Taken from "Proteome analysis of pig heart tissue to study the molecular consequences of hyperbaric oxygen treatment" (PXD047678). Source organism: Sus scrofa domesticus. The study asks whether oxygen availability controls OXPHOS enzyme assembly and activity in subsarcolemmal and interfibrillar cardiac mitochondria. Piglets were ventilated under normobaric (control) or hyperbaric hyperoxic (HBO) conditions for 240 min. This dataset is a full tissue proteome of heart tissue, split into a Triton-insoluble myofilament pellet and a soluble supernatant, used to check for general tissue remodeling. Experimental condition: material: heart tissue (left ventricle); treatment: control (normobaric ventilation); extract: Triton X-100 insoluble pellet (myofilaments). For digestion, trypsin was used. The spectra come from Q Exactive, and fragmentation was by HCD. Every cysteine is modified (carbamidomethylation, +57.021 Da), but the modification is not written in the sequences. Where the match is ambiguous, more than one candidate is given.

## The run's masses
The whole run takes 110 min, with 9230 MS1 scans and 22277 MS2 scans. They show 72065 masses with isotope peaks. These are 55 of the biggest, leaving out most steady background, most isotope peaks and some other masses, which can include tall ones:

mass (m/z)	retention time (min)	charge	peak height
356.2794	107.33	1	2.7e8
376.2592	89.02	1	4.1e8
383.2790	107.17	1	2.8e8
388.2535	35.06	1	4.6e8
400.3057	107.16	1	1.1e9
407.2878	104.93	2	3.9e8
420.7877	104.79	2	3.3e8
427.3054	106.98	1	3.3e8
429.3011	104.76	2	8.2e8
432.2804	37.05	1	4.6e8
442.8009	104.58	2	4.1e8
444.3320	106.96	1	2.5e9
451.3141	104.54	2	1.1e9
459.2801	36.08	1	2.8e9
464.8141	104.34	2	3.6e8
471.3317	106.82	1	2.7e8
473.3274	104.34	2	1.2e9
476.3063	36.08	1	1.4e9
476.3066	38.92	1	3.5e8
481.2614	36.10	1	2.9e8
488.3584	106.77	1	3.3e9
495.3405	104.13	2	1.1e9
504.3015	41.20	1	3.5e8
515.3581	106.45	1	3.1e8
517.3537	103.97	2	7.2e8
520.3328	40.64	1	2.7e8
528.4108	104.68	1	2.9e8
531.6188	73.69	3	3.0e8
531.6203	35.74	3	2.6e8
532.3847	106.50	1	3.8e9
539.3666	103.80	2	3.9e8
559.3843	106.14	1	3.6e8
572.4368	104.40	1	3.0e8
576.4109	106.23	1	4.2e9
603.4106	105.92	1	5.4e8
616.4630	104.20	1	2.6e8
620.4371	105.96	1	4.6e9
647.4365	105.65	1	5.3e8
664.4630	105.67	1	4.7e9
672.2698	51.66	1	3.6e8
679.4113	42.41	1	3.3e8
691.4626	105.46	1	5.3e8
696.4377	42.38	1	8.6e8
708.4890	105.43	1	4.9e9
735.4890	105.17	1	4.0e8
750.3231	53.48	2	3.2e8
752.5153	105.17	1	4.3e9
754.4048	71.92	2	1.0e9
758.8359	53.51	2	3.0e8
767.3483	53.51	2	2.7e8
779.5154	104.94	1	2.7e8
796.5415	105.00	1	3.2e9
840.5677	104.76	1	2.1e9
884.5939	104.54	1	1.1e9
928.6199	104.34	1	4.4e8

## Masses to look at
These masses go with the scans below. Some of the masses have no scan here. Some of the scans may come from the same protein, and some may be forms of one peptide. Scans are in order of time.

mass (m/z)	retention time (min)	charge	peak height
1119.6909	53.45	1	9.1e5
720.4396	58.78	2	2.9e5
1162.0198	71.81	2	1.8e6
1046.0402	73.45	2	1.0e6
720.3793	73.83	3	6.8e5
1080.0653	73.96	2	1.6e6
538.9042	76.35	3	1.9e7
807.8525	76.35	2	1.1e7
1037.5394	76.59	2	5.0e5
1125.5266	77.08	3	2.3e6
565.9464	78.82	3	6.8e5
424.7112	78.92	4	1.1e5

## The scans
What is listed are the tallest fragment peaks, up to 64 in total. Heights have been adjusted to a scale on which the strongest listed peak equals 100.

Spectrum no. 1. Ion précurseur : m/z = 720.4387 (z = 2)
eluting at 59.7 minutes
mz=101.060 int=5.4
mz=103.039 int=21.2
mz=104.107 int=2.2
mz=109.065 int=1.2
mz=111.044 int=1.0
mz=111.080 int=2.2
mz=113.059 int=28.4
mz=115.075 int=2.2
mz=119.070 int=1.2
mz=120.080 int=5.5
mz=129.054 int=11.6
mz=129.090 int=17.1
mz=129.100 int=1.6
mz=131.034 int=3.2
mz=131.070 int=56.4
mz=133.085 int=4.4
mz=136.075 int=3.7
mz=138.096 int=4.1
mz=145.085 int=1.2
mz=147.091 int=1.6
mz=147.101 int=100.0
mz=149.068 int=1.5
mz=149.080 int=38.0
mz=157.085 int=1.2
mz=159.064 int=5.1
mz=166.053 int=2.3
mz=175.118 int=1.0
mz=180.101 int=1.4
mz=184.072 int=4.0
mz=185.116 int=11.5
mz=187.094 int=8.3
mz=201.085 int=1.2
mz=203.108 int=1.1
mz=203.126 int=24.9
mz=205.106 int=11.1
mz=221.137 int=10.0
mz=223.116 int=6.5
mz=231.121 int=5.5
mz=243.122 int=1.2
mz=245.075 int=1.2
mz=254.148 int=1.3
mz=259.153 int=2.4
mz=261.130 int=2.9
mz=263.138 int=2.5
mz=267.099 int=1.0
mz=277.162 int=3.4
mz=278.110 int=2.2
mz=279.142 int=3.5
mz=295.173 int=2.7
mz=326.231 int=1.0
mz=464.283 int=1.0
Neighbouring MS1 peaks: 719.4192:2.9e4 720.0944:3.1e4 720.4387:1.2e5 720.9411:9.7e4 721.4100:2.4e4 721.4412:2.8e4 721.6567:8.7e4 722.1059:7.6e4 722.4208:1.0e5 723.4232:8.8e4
Fragment annotation: no assignments
Peptide: unidentified

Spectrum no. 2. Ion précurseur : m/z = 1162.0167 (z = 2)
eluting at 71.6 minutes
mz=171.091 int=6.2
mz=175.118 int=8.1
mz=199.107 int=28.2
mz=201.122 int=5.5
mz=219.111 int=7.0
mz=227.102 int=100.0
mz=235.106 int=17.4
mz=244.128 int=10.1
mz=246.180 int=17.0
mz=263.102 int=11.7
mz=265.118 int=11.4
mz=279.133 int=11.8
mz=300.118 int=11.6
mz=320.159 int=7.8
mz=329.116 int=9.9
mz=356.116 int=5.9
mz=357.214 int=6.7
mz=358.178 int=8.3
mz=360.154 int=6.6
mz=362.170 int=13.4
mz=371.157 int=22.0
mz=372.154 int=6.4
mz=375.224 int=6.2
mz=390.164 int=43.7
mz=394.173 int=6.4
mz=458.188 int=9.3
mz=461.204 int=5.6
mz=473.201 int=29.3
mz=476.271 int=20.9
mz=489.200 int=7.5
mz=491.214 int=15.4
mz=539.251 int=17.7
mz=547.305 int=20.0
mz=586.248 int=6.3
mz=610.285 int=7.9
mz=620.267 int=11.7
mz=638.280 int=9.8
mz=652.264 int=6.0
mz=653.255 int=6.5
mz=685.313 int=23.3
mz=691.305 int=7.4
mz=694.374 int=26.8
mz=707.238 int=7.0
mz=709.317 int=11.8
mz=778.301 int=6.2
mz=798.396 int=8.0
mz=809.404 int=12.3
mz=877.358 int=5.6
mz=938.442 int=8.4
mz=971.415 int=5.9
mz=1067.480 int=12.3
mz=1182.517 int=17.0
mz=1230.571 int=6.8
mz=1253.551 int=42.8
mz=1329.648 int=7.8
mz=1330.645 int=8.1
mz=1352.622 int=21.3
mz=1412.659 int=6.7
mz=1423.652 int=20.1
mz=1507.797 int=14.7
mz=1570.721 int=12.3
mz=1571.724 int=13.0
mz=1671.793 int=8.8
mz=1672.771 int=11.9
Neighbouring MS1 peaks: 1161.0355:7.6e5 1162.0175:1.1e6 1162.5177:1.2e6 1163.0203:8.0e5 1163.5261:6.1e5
Fragment annotation: y2 +VK at 246.180, y3 +E at 375.224, y4 +T at 476.271, y5 +A at 547.305, y6 +F at 694.374, y7 +D at 809.404, y8 +E at 938.442, y9 +E at 1067.480, y10 +D at 1182.517, y11 +A at 1253.551, y12 +V at 1352.622, y13 +A at 1423.652, y14 +F at 1570.721, y15 +T at 1671.793, b2 +DF at 263.102, b3 +P at 360.154, b4 +E at 489.200, b5 +Y at 652.264, b8 +TFA at 971.415, y3-H2O at 357.214, a2 at 235.106, a4 at 461.204, int TFA at 320.159, int PEY-H2O at 372.154, int PEY at 390.164, int PEYT at 491.214, int PEYTF at 638.280, int PEYTFA at 709.317, y14 isotope at 1571.724
Peptide: DFPEYTFAVADEEDFATEVK (0.99)

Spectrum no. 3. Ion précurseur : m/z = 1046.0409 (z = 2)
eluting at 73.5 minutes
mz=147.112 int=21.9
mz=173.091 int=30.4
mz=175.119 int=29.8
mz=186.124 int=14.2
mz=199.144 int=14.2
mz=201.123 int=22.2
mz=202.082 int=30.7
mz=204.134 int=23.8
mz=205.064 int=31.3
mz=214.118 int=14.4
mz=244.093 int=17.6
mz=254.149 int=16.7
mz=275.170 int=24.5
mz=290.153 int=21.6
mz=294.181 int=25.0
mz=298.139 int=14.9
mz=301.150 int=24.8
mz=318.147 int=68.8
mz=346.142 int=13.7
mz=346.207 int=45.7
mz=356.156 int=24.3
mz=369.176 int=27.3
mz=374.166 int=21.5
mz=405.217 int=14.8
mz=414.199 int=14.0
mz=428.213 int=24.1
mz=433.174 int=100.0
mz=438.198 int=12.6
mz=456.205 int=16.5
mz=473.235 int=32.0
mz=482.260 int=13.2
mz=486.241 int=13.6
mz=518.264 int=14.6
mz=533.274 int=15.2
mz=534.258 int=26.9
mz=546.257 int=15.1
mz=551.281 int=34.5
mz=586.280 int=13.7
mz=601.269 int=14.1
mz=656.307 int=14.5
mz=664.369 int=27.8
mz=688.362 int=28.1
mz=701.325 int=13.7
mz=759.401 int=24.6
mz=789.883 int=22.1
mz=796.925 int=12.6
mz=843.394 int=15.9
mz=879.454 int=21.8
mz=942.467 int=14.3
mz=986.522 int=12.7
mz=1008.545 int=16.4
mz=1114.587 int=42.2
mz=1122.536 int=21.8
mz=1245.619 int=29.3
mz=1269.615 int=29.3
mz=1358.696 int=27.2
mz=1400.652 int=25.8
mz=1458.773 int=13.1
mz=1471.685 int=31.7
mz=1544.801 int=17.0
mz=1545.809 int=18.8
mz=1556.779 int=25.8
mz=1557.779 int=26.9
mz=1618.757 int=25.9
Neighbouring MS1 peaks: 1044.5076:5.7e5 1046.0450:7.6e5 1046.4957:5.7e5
Fragment annotation: y1 +K at 147.112, y2 +G at 204.134, y3 +A at 275.170, y4 +A at 346.207, y7 +NEV at 688.362, y8 +A at 759.401, y10 +NI at 986.522, y12 +GA at 1114.587, y13 +M at 1245.619, y14 +L at 1358.696, y16 +SV at 1544.801, b2 +M[+15.9949]G at 205.064, b3 +I at 318.147, b4 +D at 433.174, b5 +I at 546.257, y2-H2O at 186.124, b3-CH4SO at 254.149, b4-CH4SO at 369.176, b5-CH4SO at 482.260, a3 at 290.153, a5 at 518.264, int ANEV at 414.199, int IANE at 428.213, y16 isotope at 1545.809
Peptide: M[+15.9949]GIDISVLMGANIANEVAAGK picked at isotope +1 (0.99)

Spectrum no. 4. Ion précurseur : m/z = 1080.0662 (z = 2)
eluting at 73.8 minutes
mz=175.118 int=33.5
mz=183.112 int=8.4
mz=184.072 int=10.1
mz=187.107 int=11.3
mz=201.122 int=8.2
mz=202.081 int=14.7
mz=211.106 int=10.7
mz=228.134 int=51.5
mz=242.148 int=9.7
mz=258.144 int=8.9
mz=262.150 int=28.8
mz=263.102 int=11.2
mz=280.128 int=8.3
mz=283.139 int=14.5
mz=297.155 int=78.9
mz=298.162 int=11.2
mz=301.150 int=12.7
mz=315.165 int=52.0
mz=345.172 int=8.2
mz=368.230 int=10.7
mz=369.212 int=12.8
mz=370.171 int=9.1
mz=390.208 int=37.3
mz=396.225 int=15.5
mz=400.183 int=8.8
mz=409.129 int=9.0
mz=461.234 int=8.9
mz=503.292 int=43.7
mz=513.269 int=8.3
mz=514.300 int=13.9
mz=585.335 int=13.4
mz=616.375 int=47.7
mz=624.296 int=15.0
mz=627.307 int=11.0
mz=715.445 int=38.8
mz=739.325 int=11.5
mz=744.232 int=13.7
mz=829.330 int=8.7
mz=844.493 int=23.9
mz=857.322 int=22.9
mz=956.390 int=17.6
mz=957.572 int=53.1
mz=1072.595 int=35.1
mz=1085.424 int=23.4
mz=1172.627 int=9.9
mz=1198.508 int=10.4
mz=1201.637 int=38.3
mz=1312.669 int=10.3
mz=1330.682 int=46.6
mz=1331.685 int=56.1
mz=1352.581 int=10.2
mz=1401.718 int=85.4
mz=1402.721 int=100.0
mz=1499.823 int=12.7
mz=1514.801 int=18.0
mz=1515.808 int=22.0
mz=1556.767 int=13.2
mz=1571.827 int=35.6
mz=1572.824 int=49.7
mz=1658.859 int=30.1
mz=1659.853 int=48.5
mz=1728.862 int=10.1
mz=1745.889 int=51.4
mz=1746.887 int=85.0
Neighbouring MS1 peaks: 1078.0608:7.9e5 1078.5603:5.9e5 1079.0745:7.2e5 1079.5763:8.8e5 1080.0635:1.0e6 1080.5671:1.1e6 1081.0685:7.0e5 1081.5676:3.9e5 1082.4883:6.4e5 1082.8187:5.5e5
Fragment annotation: y1 +R at 175.118, y2 +S at 262.150, y3 +Q at 390.208, y4 +L at 503.292, y5 +L at 616.375, y6 +V at 715.445, y7 +E at 844.493, y8 +L at 957.572, y9 +D at 1072.595, y10 +E at 1201.637, y11 +E at 1330.682, y12 +A at 1401.718, y13 +L at 1514.801, y14 +G at 1571.827, y15 +S at 1658.859, y16 +S at 1745.889, b2 +IN at 228.134, b3 +S at 315.165, y11-H2O at 1312.669, y16-NH3 at 1728.862, b2-NH3 at 211.106, b3-H2O at 297.155, b4-H2O at 396.225, b7-H2O at 627.307, int NS-H2O at 184.072, int SV at 187.107, int NS at 202.081, int LQ at 242.148, int SGL at 258.144, int NSV-H2O at 283.139, int NSV at 301.150, y11 isotope at 1331.685, y12 isotope at 1402.721, y13 isotope at 1515.808, y14 isotope at 1572.824, y15 isotope at 1659.853, y16 isotope at 1746.887
Peptide: INSVSSGLAEEDLEVLLQSR (0.99)

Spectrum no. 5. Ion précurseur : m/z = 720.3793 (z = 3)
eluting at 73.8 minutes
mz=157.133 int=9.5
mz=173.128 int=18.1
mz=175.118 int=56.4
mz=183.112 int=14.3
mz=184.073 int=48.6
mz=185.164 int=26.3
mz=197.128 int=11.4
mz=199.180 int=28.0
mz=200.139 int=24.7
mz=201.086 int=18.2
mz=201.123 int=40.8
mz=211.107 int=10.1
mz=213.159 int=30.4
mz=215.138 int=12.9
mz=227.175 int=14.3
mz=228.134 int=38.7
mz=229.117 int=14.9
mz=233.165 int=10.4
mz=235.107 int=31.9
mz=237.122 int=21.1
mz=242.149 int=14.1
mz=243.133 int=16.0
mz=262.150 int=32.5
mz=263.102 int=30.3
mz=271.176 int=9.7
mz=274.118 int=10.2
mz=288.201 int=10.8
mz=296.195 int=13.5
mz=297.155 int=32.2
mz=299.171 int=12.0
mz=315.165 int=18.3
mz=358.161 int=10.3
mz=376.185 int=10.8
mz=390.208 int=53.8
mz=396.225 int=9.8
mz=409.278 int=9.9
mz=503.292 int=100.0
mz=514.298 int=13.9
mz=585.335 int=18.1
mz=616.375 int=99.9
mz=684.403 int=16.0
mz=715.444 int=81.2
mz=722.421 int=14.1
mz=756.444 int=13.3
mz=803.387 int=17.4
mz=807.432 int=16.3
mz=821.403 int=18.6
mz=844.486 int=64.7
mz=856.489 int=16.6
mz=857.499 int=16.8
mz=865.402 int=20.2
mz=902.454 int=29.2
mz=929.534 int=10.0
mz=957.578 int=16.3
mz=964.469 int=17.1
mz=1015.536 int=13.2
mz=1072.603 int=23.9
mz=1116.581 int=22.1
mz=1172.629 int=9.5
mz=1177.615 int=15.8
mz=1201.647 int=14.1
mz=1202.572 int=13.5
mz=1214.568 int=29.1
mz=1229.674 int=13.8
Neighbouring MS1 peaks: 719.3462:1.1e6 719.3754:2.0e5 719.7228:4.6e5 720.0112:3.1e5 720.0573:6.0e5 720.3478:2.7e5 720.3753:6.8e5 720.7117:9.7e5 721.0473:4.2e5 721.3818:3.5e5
The same neutral mass as scan 4, in a different charge state and at about the same time. The peaks in common include scan 4's y3, y4, y5, y6, y7, y8, y9 and y10.
Fragment annotation: y1 +R at 175.118, y2 +S at 262.150, y3 +Q at 390.208, y4 +L at 503.292, y5 +L at 616.375, y6 +V at 715.444, y7 +E at 844.486, y8 +L at 957.578, y9 +D at 1072.603, y10 +E at 1201.647, b2 +IN at 228.134, b3 +S at 315.165, b2-NH3 at 211.107, b3-H2O at 297.155, b4-H2O at 396.225, a2 at 200.139, int VL-CO at 185.164, int LL-CO at 199.180, int AE at 201.086, int DL-CO at 201.123, int VL at 213.159, int LE-CO at 215.138, int LL at 227.175, int DL at 229.117, int LQ at 242.149, int LE at 243.133, int EDL at 358.161
Peptide: INSVSSGLAEEDLEVLLQSR (0.99)

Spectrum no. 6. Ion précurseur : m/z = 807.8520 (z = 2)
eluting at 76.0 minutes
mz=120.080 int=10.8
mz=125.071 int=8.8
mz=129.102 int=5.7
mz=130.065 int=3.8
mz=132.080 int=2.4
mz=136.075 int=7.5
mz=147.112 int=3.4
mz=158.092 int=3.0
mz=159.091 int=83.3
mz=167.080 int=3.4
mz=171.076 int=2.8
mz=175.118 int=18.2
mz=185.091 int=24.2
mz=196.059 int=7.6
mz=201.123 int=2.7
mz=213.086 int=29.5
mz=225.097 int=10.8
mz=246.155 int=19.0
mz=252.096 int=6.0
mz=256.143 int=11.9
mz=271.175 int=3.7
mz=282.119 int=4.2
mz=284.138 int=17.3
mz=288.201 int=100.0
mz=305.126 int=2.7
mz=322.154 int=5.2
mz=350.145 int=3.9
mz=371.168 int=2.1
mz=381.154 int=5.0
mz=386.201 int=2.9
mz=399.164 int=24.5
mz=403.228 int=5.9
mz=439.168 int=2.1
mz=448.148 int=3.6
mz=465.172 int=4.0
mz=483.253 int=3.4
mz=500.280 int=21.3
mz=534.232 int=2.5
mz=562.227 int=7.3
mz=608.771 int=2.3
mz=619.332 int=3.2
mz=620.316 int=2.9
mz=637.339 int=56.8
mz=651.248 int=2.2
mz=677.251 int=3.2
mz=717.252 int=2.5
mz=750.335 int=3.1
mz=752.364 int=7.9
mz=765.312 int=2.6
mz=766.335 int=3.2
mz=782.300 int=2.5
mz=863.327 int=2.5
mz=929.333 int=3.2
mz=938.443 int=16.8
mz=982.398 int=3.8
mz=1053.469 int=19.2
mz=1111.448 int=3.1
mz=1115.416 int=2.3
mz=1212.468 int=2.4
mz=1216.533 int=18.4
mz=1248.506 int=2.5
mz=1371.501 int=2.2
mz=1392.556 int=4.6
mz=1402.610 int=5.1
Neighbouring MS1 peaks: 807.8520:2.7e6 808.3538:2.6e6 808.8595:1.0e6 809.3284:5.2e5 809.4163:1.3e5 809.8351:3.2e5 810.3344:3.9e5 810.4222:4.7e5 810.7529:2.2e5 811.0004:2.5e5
Fragment annotation: y1 +R at 175.118, y2 +L at 288.201, y3 +D at 403.228, y4 +P at 500.280, y5 +H at 637.339, y6 +D at 752.364, y7 +W at 938.443, y8 +D at 1053.469, y9 +Y at 1216.533, y9++ at 608.771, y10 +W at 1402.610, y11++ +P at 750.335, b2 +DP at 213.086, b3 +W at 399.164, b4 +Y at 562.227, b5 +D at 677.251, b6 +W at 863.327, b8 +DH at 1115.416, b9 +P at 1212.468, y1-NH3 at 158.092, y2-NH3 at 271.175, y3-NH3 at 386.201, y4-NH3 at 483.253, y5-H2O at 619.332, y5-NH3 at 620.316, b3-H2O at 381.154, a2 at 185.091, a3 at 371.168, a4 at 534.232, int PW-CO at 256.143, int PW at 284.138, int WY-CO at 322.154, int WY at 350.145, int WDH at 439.168, int WYD at 465.172, imm(Y) at 136.075, imm(W) at 159.091
Peptide: DPWYDWDHPDLR (0.99)

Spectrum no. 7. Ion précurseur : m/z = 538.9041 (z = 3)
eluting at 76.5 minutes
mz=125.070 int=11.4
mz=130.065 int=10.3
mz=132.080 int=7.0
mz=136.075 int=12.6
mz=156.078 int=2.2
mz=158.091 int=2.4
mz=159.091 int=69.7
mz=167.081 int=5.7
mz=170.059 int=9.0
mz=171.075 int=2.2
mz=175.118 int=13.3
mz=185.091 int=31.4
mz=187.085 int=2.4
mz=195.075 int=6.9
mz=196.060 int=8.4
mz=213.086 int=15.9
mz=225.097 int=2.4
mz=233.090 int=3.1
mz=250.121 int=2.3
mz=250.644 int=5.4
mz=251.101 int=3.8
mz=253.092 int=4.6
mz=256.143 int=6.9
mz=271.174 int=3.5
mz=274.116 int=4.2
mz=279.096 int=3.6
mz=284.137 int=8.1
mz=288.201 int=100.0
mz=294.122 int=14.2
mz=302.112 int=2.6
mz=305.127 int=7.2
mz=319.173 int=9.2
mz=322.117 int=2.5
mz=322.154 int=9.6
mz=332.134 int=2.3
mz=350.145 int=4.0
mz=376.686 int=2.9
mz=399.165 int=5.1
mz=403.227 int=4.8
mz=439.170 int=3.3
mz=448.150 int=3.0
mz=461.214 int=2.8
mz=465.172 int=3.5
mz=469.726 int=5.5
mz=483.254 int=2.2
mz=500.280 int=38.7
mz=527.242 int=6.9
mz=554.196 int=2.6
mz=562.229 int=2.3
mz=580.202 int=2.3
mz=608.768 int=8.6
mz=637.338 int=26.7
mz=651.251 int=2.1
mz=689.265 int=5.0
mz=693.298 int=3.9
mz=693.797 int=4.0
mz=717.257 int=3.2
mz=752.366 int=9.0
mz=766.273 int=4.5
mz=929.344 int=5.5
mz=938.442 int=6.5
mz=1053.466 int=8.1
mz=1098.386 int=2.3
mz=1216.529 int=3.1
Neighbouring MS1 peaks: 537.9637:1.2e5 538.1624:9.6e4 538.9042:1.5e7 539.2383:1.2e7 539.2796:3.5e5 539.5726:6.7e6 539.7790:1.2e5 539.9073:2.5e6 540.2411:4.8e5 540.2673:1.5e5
The same neutral mass as scan 6, in a different charge state. The peaks in common include that scan's y3, y4, y5, y6, y7, y8, y9 and y9++.
Fragment annotation: y1 +R at 175.118, y2 +L at 288.201, y3 +D at 403.227, y4 +P at 500.280, y4++ at 250.644, y5 +H at 637.338, y5++ at 319.173, y6 +D at 752.366, y6++ at 376.686, y7 +W at 938.442, y7++ at 469.726, y8 +D at 1053.466, y8++ at 527.242, y9 +Y at 1216.529, y9++ at 608.768, b2 +DP at 213.086, b3 +W at 399.165, b4 +Y at 562.229, y1-NH3 at 158.091, y2-NH3 at 271.174, y4-NH3 at 483.254, y7-NH3++ at 461.214, y10-NH3++ at 693.298, b2-H2O at 195.075, a2 at 185.091, int DH-CO at 225.097, int YD-CO at 251.101, int DH at 253.092, int PW-CO at 256.143, int DW-CO at 274.116, int YD at 279.096, int PW at 284.137, int DW at 302.112, int WY-CO at 322.154, int WY at 350.145, int WDH at 439.170, int WYD at 465.172, int DWDH at 554.196, int YDWD at 580.202, int WYDW at 651.251, imm(Y) at 136.075, imm(W) at 159.091, y10-NH3++ isotope at 693.797
Peptide: DPWYDWDHPDLR (0.99)

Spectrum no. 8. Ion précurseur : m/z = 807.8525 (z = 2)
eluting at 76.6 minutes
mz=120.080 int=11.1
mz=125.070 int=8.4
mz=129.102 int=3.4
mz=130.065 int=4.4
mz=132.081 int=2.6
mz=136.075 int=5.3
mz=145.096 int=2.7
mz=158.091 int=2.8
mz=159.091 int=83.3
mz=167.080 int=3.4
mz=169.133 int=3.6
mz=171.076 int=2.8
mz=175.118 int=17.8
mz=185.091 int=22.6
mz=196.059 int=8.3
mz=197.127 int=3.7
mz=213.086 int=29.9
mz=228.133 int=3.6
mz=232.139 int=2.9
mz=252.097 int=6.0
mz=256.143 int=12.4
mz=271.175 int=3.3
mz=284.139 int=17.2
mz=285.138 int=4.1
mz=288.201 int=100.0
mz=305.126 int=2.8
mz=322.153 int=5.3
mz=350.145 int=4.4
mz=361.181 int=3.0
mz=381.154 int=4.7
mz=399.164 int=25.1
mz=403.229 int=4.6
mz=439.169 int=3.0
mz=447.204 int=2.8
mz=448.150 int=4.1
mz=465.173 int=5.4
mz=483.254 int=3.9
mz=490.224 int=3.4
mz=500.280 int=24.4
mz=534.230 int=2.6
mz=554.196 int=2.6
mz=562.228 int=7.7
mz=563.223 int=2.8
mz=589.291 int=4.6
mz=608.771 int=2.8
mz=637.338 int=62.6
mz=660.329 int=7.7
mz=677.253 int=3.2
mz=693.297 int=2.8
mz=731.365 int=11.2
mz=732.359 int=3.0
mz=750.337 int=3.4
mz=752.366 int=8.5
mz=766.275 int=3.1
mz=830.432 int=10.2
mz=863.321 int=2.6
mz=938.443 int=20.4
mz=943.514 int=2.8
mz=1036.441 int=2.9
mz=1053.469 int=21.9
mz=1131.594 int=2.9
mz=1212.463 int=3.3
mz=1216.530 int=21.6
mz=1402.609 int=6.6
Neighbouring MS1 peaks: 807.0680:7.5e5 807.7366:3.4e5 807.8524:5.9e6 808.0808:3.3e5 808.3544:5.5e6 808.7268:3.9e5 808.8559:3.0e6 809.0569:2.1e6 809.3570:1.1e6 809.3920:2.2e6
Same neutral mass as scan 7, at another charge and at about the same time. The peaks in common include that scan's y3, y4, y5, y6, y7, y8, y9 and y9++.
Fragment annotation: y1 +R at 175.118, y2 +L at 288.201, y3 +D at 403.229, y4 +P at 500.280, y5 +H at 637.338, y6 +D at 752.366, y7 +W at 938.443, y8 +D at 1053.469, y9 +Y at 1216.530, y9++ at 608.771, y10 +W at 1402.609, y11++ +P at 750.337, b2 +DP at 213.086, b3 +W at 399.164, b4 +Y at 562.228, b5 +D at 677.253, b9 at 1212.463, y1-NH3 at 158.091, y2-NH3 at 271.175, y4-NH3 at 483.254, y8-NH3 at 1036.441, y10-NH3++ at 693.297, b3-H2O at 381.154, a2 at 185.091, a4 at 534.230, int PW-CO at 256.143, int PW at 284.139, int WY-CO at 322.153, int WY at 350.145, int WDH at 439.169, int PWY at 447.204, int WYD at 465.173, int DWDH at 554.196, imm(Y) at 136.075, imm(W) at 159.091
Peptide: DPWYDWDHPDLR (0.99)

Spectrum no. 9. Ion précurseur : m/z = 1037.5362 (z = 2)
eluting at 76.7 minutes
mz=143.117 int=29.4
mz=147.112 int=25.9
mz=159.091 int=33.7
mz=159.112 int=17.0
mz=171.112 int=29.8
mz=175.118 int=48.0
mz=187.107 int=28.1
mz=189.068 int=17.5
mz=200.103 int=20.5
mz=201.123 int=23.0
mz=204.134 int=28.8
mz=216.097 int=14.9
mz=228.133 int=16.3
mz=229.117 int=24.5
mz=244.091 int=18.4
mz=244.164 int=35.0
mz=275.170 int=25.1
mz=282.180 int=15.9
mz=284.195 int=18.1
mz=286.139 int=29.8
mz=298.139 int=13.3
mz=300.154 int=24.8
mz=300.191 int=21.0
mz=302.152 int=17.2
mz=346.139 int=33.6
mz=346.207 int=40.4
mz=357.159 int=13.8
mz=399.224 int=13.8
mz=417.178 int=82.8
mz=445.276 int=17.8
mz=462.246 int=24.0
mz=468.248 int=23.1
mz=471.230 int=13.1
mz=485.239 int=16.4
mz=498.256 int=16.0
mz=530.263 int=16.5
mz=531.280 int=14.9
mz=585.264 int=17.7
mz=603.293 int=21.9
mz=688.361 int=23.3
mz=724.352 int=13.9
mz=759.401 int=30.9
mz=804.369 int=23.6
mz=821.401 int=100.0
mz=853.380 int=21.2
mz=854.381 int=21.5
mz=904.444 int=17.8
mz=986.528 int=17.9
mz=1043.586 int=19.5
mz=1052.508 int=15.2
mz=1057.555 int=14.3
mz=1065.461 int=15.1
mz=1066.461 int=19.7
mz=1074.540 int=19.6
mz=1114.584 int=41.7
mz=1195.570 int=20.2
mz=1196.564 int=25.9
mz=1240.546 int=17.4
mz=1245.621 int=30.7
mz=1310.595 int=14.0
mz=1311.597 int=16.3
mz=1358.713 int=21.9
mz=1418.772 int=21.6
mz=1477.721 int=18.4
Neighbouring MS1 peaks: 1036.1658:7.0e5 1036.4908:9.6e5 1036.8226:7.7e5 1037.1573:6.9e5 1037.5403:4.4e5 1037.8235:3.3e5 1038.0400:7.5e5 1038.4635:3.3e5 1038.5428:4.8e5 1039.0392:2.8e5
Fragment annotation: y1 +K at 147.112, y2 +G at 204.134, y3 +A at 275.170, y4 +A at 346.207, y5 +V at 445.276, y7 +NE at 688.361, y8 +A at 759.401, y10 +NI at 986.528, y11 +A at 1057.555, y12 +G at 1114.584, y13 +M at 1245.621, y14 +L at 1358.713, b2 +MG at 189.068, b3 +I at 302.152, b4 +D at 417.178, b5 +I at 530.263, y2-NH3 at 187.107, int AAG at 200.103, int ISV-H2O at 282.180, int GID at 286.139, int EVA at 300.154, int ISV at 300.191, int GIDI at 399.224
Peptide: MGIDISVLMGANIANEVAAGK (0.99)

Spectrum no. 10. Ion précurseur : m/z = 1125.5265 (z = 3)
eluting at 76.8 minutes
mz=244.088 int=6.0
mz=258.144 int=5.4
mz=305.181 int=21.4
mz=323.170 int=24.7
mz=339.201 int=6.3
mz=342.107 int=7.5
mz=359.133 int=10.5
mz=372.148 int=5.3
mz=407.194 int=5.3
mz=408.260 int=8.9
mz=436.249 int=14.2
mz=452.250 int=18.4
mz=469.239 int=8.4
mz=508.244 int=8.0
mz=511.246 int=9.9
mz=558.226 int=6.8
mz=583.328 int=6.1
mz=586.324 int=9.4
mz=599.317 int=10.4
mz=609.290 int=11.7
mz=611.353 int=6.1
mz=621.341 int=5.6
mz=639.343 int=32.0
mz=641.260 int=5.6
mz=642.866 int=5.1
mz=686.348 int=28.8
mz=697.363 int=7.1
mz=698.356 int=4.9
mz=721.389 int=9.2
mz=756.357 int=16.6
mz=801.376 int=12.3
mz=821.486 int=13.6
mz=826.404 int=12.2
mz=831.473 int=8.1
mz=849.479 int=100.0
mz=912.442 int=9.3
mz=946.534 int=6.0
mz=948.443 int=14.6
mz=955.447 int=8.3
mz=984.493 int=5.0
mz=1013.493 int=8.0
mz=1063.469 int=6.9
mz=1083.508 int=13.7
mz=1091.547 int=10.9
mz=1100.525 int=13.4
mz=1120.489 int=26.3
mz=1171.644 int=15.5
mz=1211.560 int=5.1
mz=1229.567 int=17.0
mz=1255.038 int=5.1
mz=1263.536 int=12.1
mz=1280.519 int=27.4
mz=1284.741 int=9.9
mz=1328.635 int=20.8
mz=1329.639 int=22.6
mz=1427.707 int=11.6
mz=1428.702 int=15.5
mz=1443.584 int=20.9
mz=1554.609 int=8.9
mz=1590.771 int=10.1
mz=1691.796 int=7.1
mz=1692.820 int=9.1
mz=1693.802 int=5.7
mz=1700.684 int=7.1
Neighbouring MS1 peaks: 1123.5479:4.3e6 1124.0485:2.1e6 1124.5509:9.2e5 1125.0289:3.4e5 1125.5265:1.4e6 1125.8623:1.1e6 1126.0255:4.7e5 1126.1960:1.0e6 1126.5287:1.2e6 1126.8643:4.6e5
Fragment annotation: y3 +SAK at 305.181, y4 +F at 452.250, y5 +F at 599.317, y6 +S at 686.348, y7 +D at 801.376, y8 +F at 948.443, y9 +D at 1063.469, y10 +G at 1120.489, y11 +C at 1280.519, y12 +Y at 1443.584, y14 +EQ at 1700.684, y21++ at 1263.536, b4 at 469.239, b6 +GI at 639.343, b8 +PL at 849.479, b9 +P at 946.534, b11 +PQ at 1171.644, b11++ at 586.324, b12++ +I at 642.866, y13-NH3 at 1554.609, y21-NH3++ at 1255.038, b8-H2O at 831.473, a6 at 611.353, a8 at 821.486, int PPQ at 323.170, int PQI at 339.201, int PQN[+0.9840]GI at 511.246, int PPQIFN at 697.363
Peptide: KPQN[+0.9840]GIPLPPQIFNEEQYCGDFDSFFSAK (0.90)

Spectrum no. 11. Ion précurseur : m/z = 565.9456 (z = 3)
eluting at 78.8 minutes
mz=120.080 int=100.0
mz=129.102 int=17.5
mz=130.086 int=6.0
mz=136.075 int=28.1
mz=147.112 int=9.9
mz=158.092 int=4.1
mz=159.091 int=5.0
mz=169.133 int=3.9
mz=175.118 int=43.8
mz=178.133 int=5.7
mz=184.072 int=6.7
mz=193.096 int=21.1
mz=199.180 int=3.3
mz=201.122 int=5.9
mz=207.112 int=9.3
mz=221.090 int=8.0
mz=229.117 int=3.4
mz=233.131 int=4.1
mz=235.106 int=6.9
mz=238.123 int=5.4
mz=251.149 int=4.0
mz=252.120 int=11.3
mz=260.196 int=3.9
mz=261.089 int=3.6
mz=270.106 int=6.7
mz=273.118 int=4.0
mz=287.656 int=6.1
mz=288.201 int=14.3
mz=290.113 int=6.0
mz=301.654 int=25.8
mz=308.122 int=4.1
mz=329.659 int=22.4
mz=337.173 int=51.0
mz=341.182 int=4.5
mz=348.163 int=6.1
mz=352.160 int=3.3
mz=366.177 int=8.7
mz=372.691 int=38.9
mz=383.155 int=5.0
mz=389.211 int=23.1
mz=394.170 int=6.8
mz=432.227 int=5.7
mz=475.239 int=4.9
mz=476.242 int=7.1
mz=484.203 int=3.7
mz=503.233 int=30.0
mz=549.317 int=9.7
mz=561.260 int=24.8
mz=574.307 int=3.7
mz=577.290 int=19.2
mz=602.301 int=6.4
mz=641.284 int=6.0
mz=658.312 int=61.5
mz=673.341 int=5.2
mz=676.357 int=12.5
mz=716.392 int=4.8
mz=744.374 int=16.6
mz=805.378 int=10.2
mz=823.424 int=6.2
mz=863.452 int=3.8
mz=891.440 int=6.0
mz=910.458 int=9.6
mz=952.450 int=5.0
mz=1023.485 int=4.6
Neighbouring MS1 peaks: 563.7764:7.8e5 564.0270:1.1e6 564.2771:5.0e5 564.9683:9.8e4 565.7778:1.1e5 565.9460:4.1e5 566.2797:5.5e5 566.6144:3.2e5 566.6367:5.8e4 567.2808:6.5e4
Fragment annotation: y1 +R at 175.118, y3 +VD at 389.211, y5 +GD at 561.260, y6 +P at 658.312, y6++ at 329.659, y7 +F at 805.378, y8 +F at 952.450, y9 +A at 1023.485, b2 +HL at 251.149, b3 +D at 366.177, b4 +H at 503.233, b4++ at 252.120, b5 +V at 602.301, b5++ at 301.654, b6 +A at 673.341, b6++ at 337.173, b7 +A at 744.374, b7++ at 372.691, b8 +F at 891.440, y1-NH3 at 158.092, y2-NH3 at 273.118, y6-NH3 at 641.284, b3-H2O at 348.163, a4 at 475.239, a5 at 574.307, a8 at 863.452, int LD-CO at 201.122, int LD at 229.117, int PGD at 270.106, int DHV at 352.160, int PGDVD at 484.203, imm(F) at 120.080
Peptide: HLDHVAAFFPGDVDR (0.99)

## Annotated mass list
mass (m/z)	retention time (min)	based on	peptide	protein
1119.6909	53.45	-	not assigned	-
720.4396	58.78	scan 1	not assigned	-
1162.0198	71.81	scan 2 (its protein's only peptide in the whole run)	DFPEYTFAVADEEDFATEVK	Protein disulfide-isomerase (A0A8D0U721) (rests on one peptide)
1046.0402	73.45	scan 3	M[+15.9949]GIDISVLMGANIANEVAAGK picked at isotope +1	Glycerol-3-phosphate dehydrogenase [NAD(+)] (A0A8D1VXZ8)
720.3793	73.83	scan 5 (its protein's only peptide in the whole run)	INSVSSGLAEEDLEVLLQSR	Citramalyl-CoA lyase, mitochondrial (A0A480Y411) (rests on one peptide)
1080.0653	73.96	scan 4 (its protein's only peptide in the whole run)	INSVSSGLAEEDLEVLLQSR	Citramalyl-CoA lyase, mitochondrial (A0A480Y411) (rests on one peptide)
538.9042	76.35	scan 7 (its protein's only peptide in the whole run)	DPWYDWDHPDLR	NDUFB8 (rests on one peptide)
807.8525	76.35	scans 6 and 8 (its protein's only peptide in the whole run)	DPWYDWDHPDLR	NDUFB8 (rests on one peptide)
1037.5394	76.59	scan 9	MGIDISVLMGANIANEVAAGK	Glycerol-3-phosphate dehydrogenase [NAD(+)] (A0A8D1VXZ8)
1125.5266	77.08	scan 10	KPQN[+0.9840]GIPLPPQIFNEEQYCGDFDSFFSAK	SH3 domain binding glutamate rich protein (A0A8D1BCT0)
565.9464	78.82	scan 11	HLDHVAAFFPGDVDR	a variant or close relative of Alpha-1,4 glucan phosphorylase (A0A4X1V5I1)
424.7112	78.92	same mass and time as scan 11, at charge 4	HLDHVAAFFPGDVDR	a variant or close relative of Alpha-1,4 glucan phosphorylase (A0A4X1V5I1)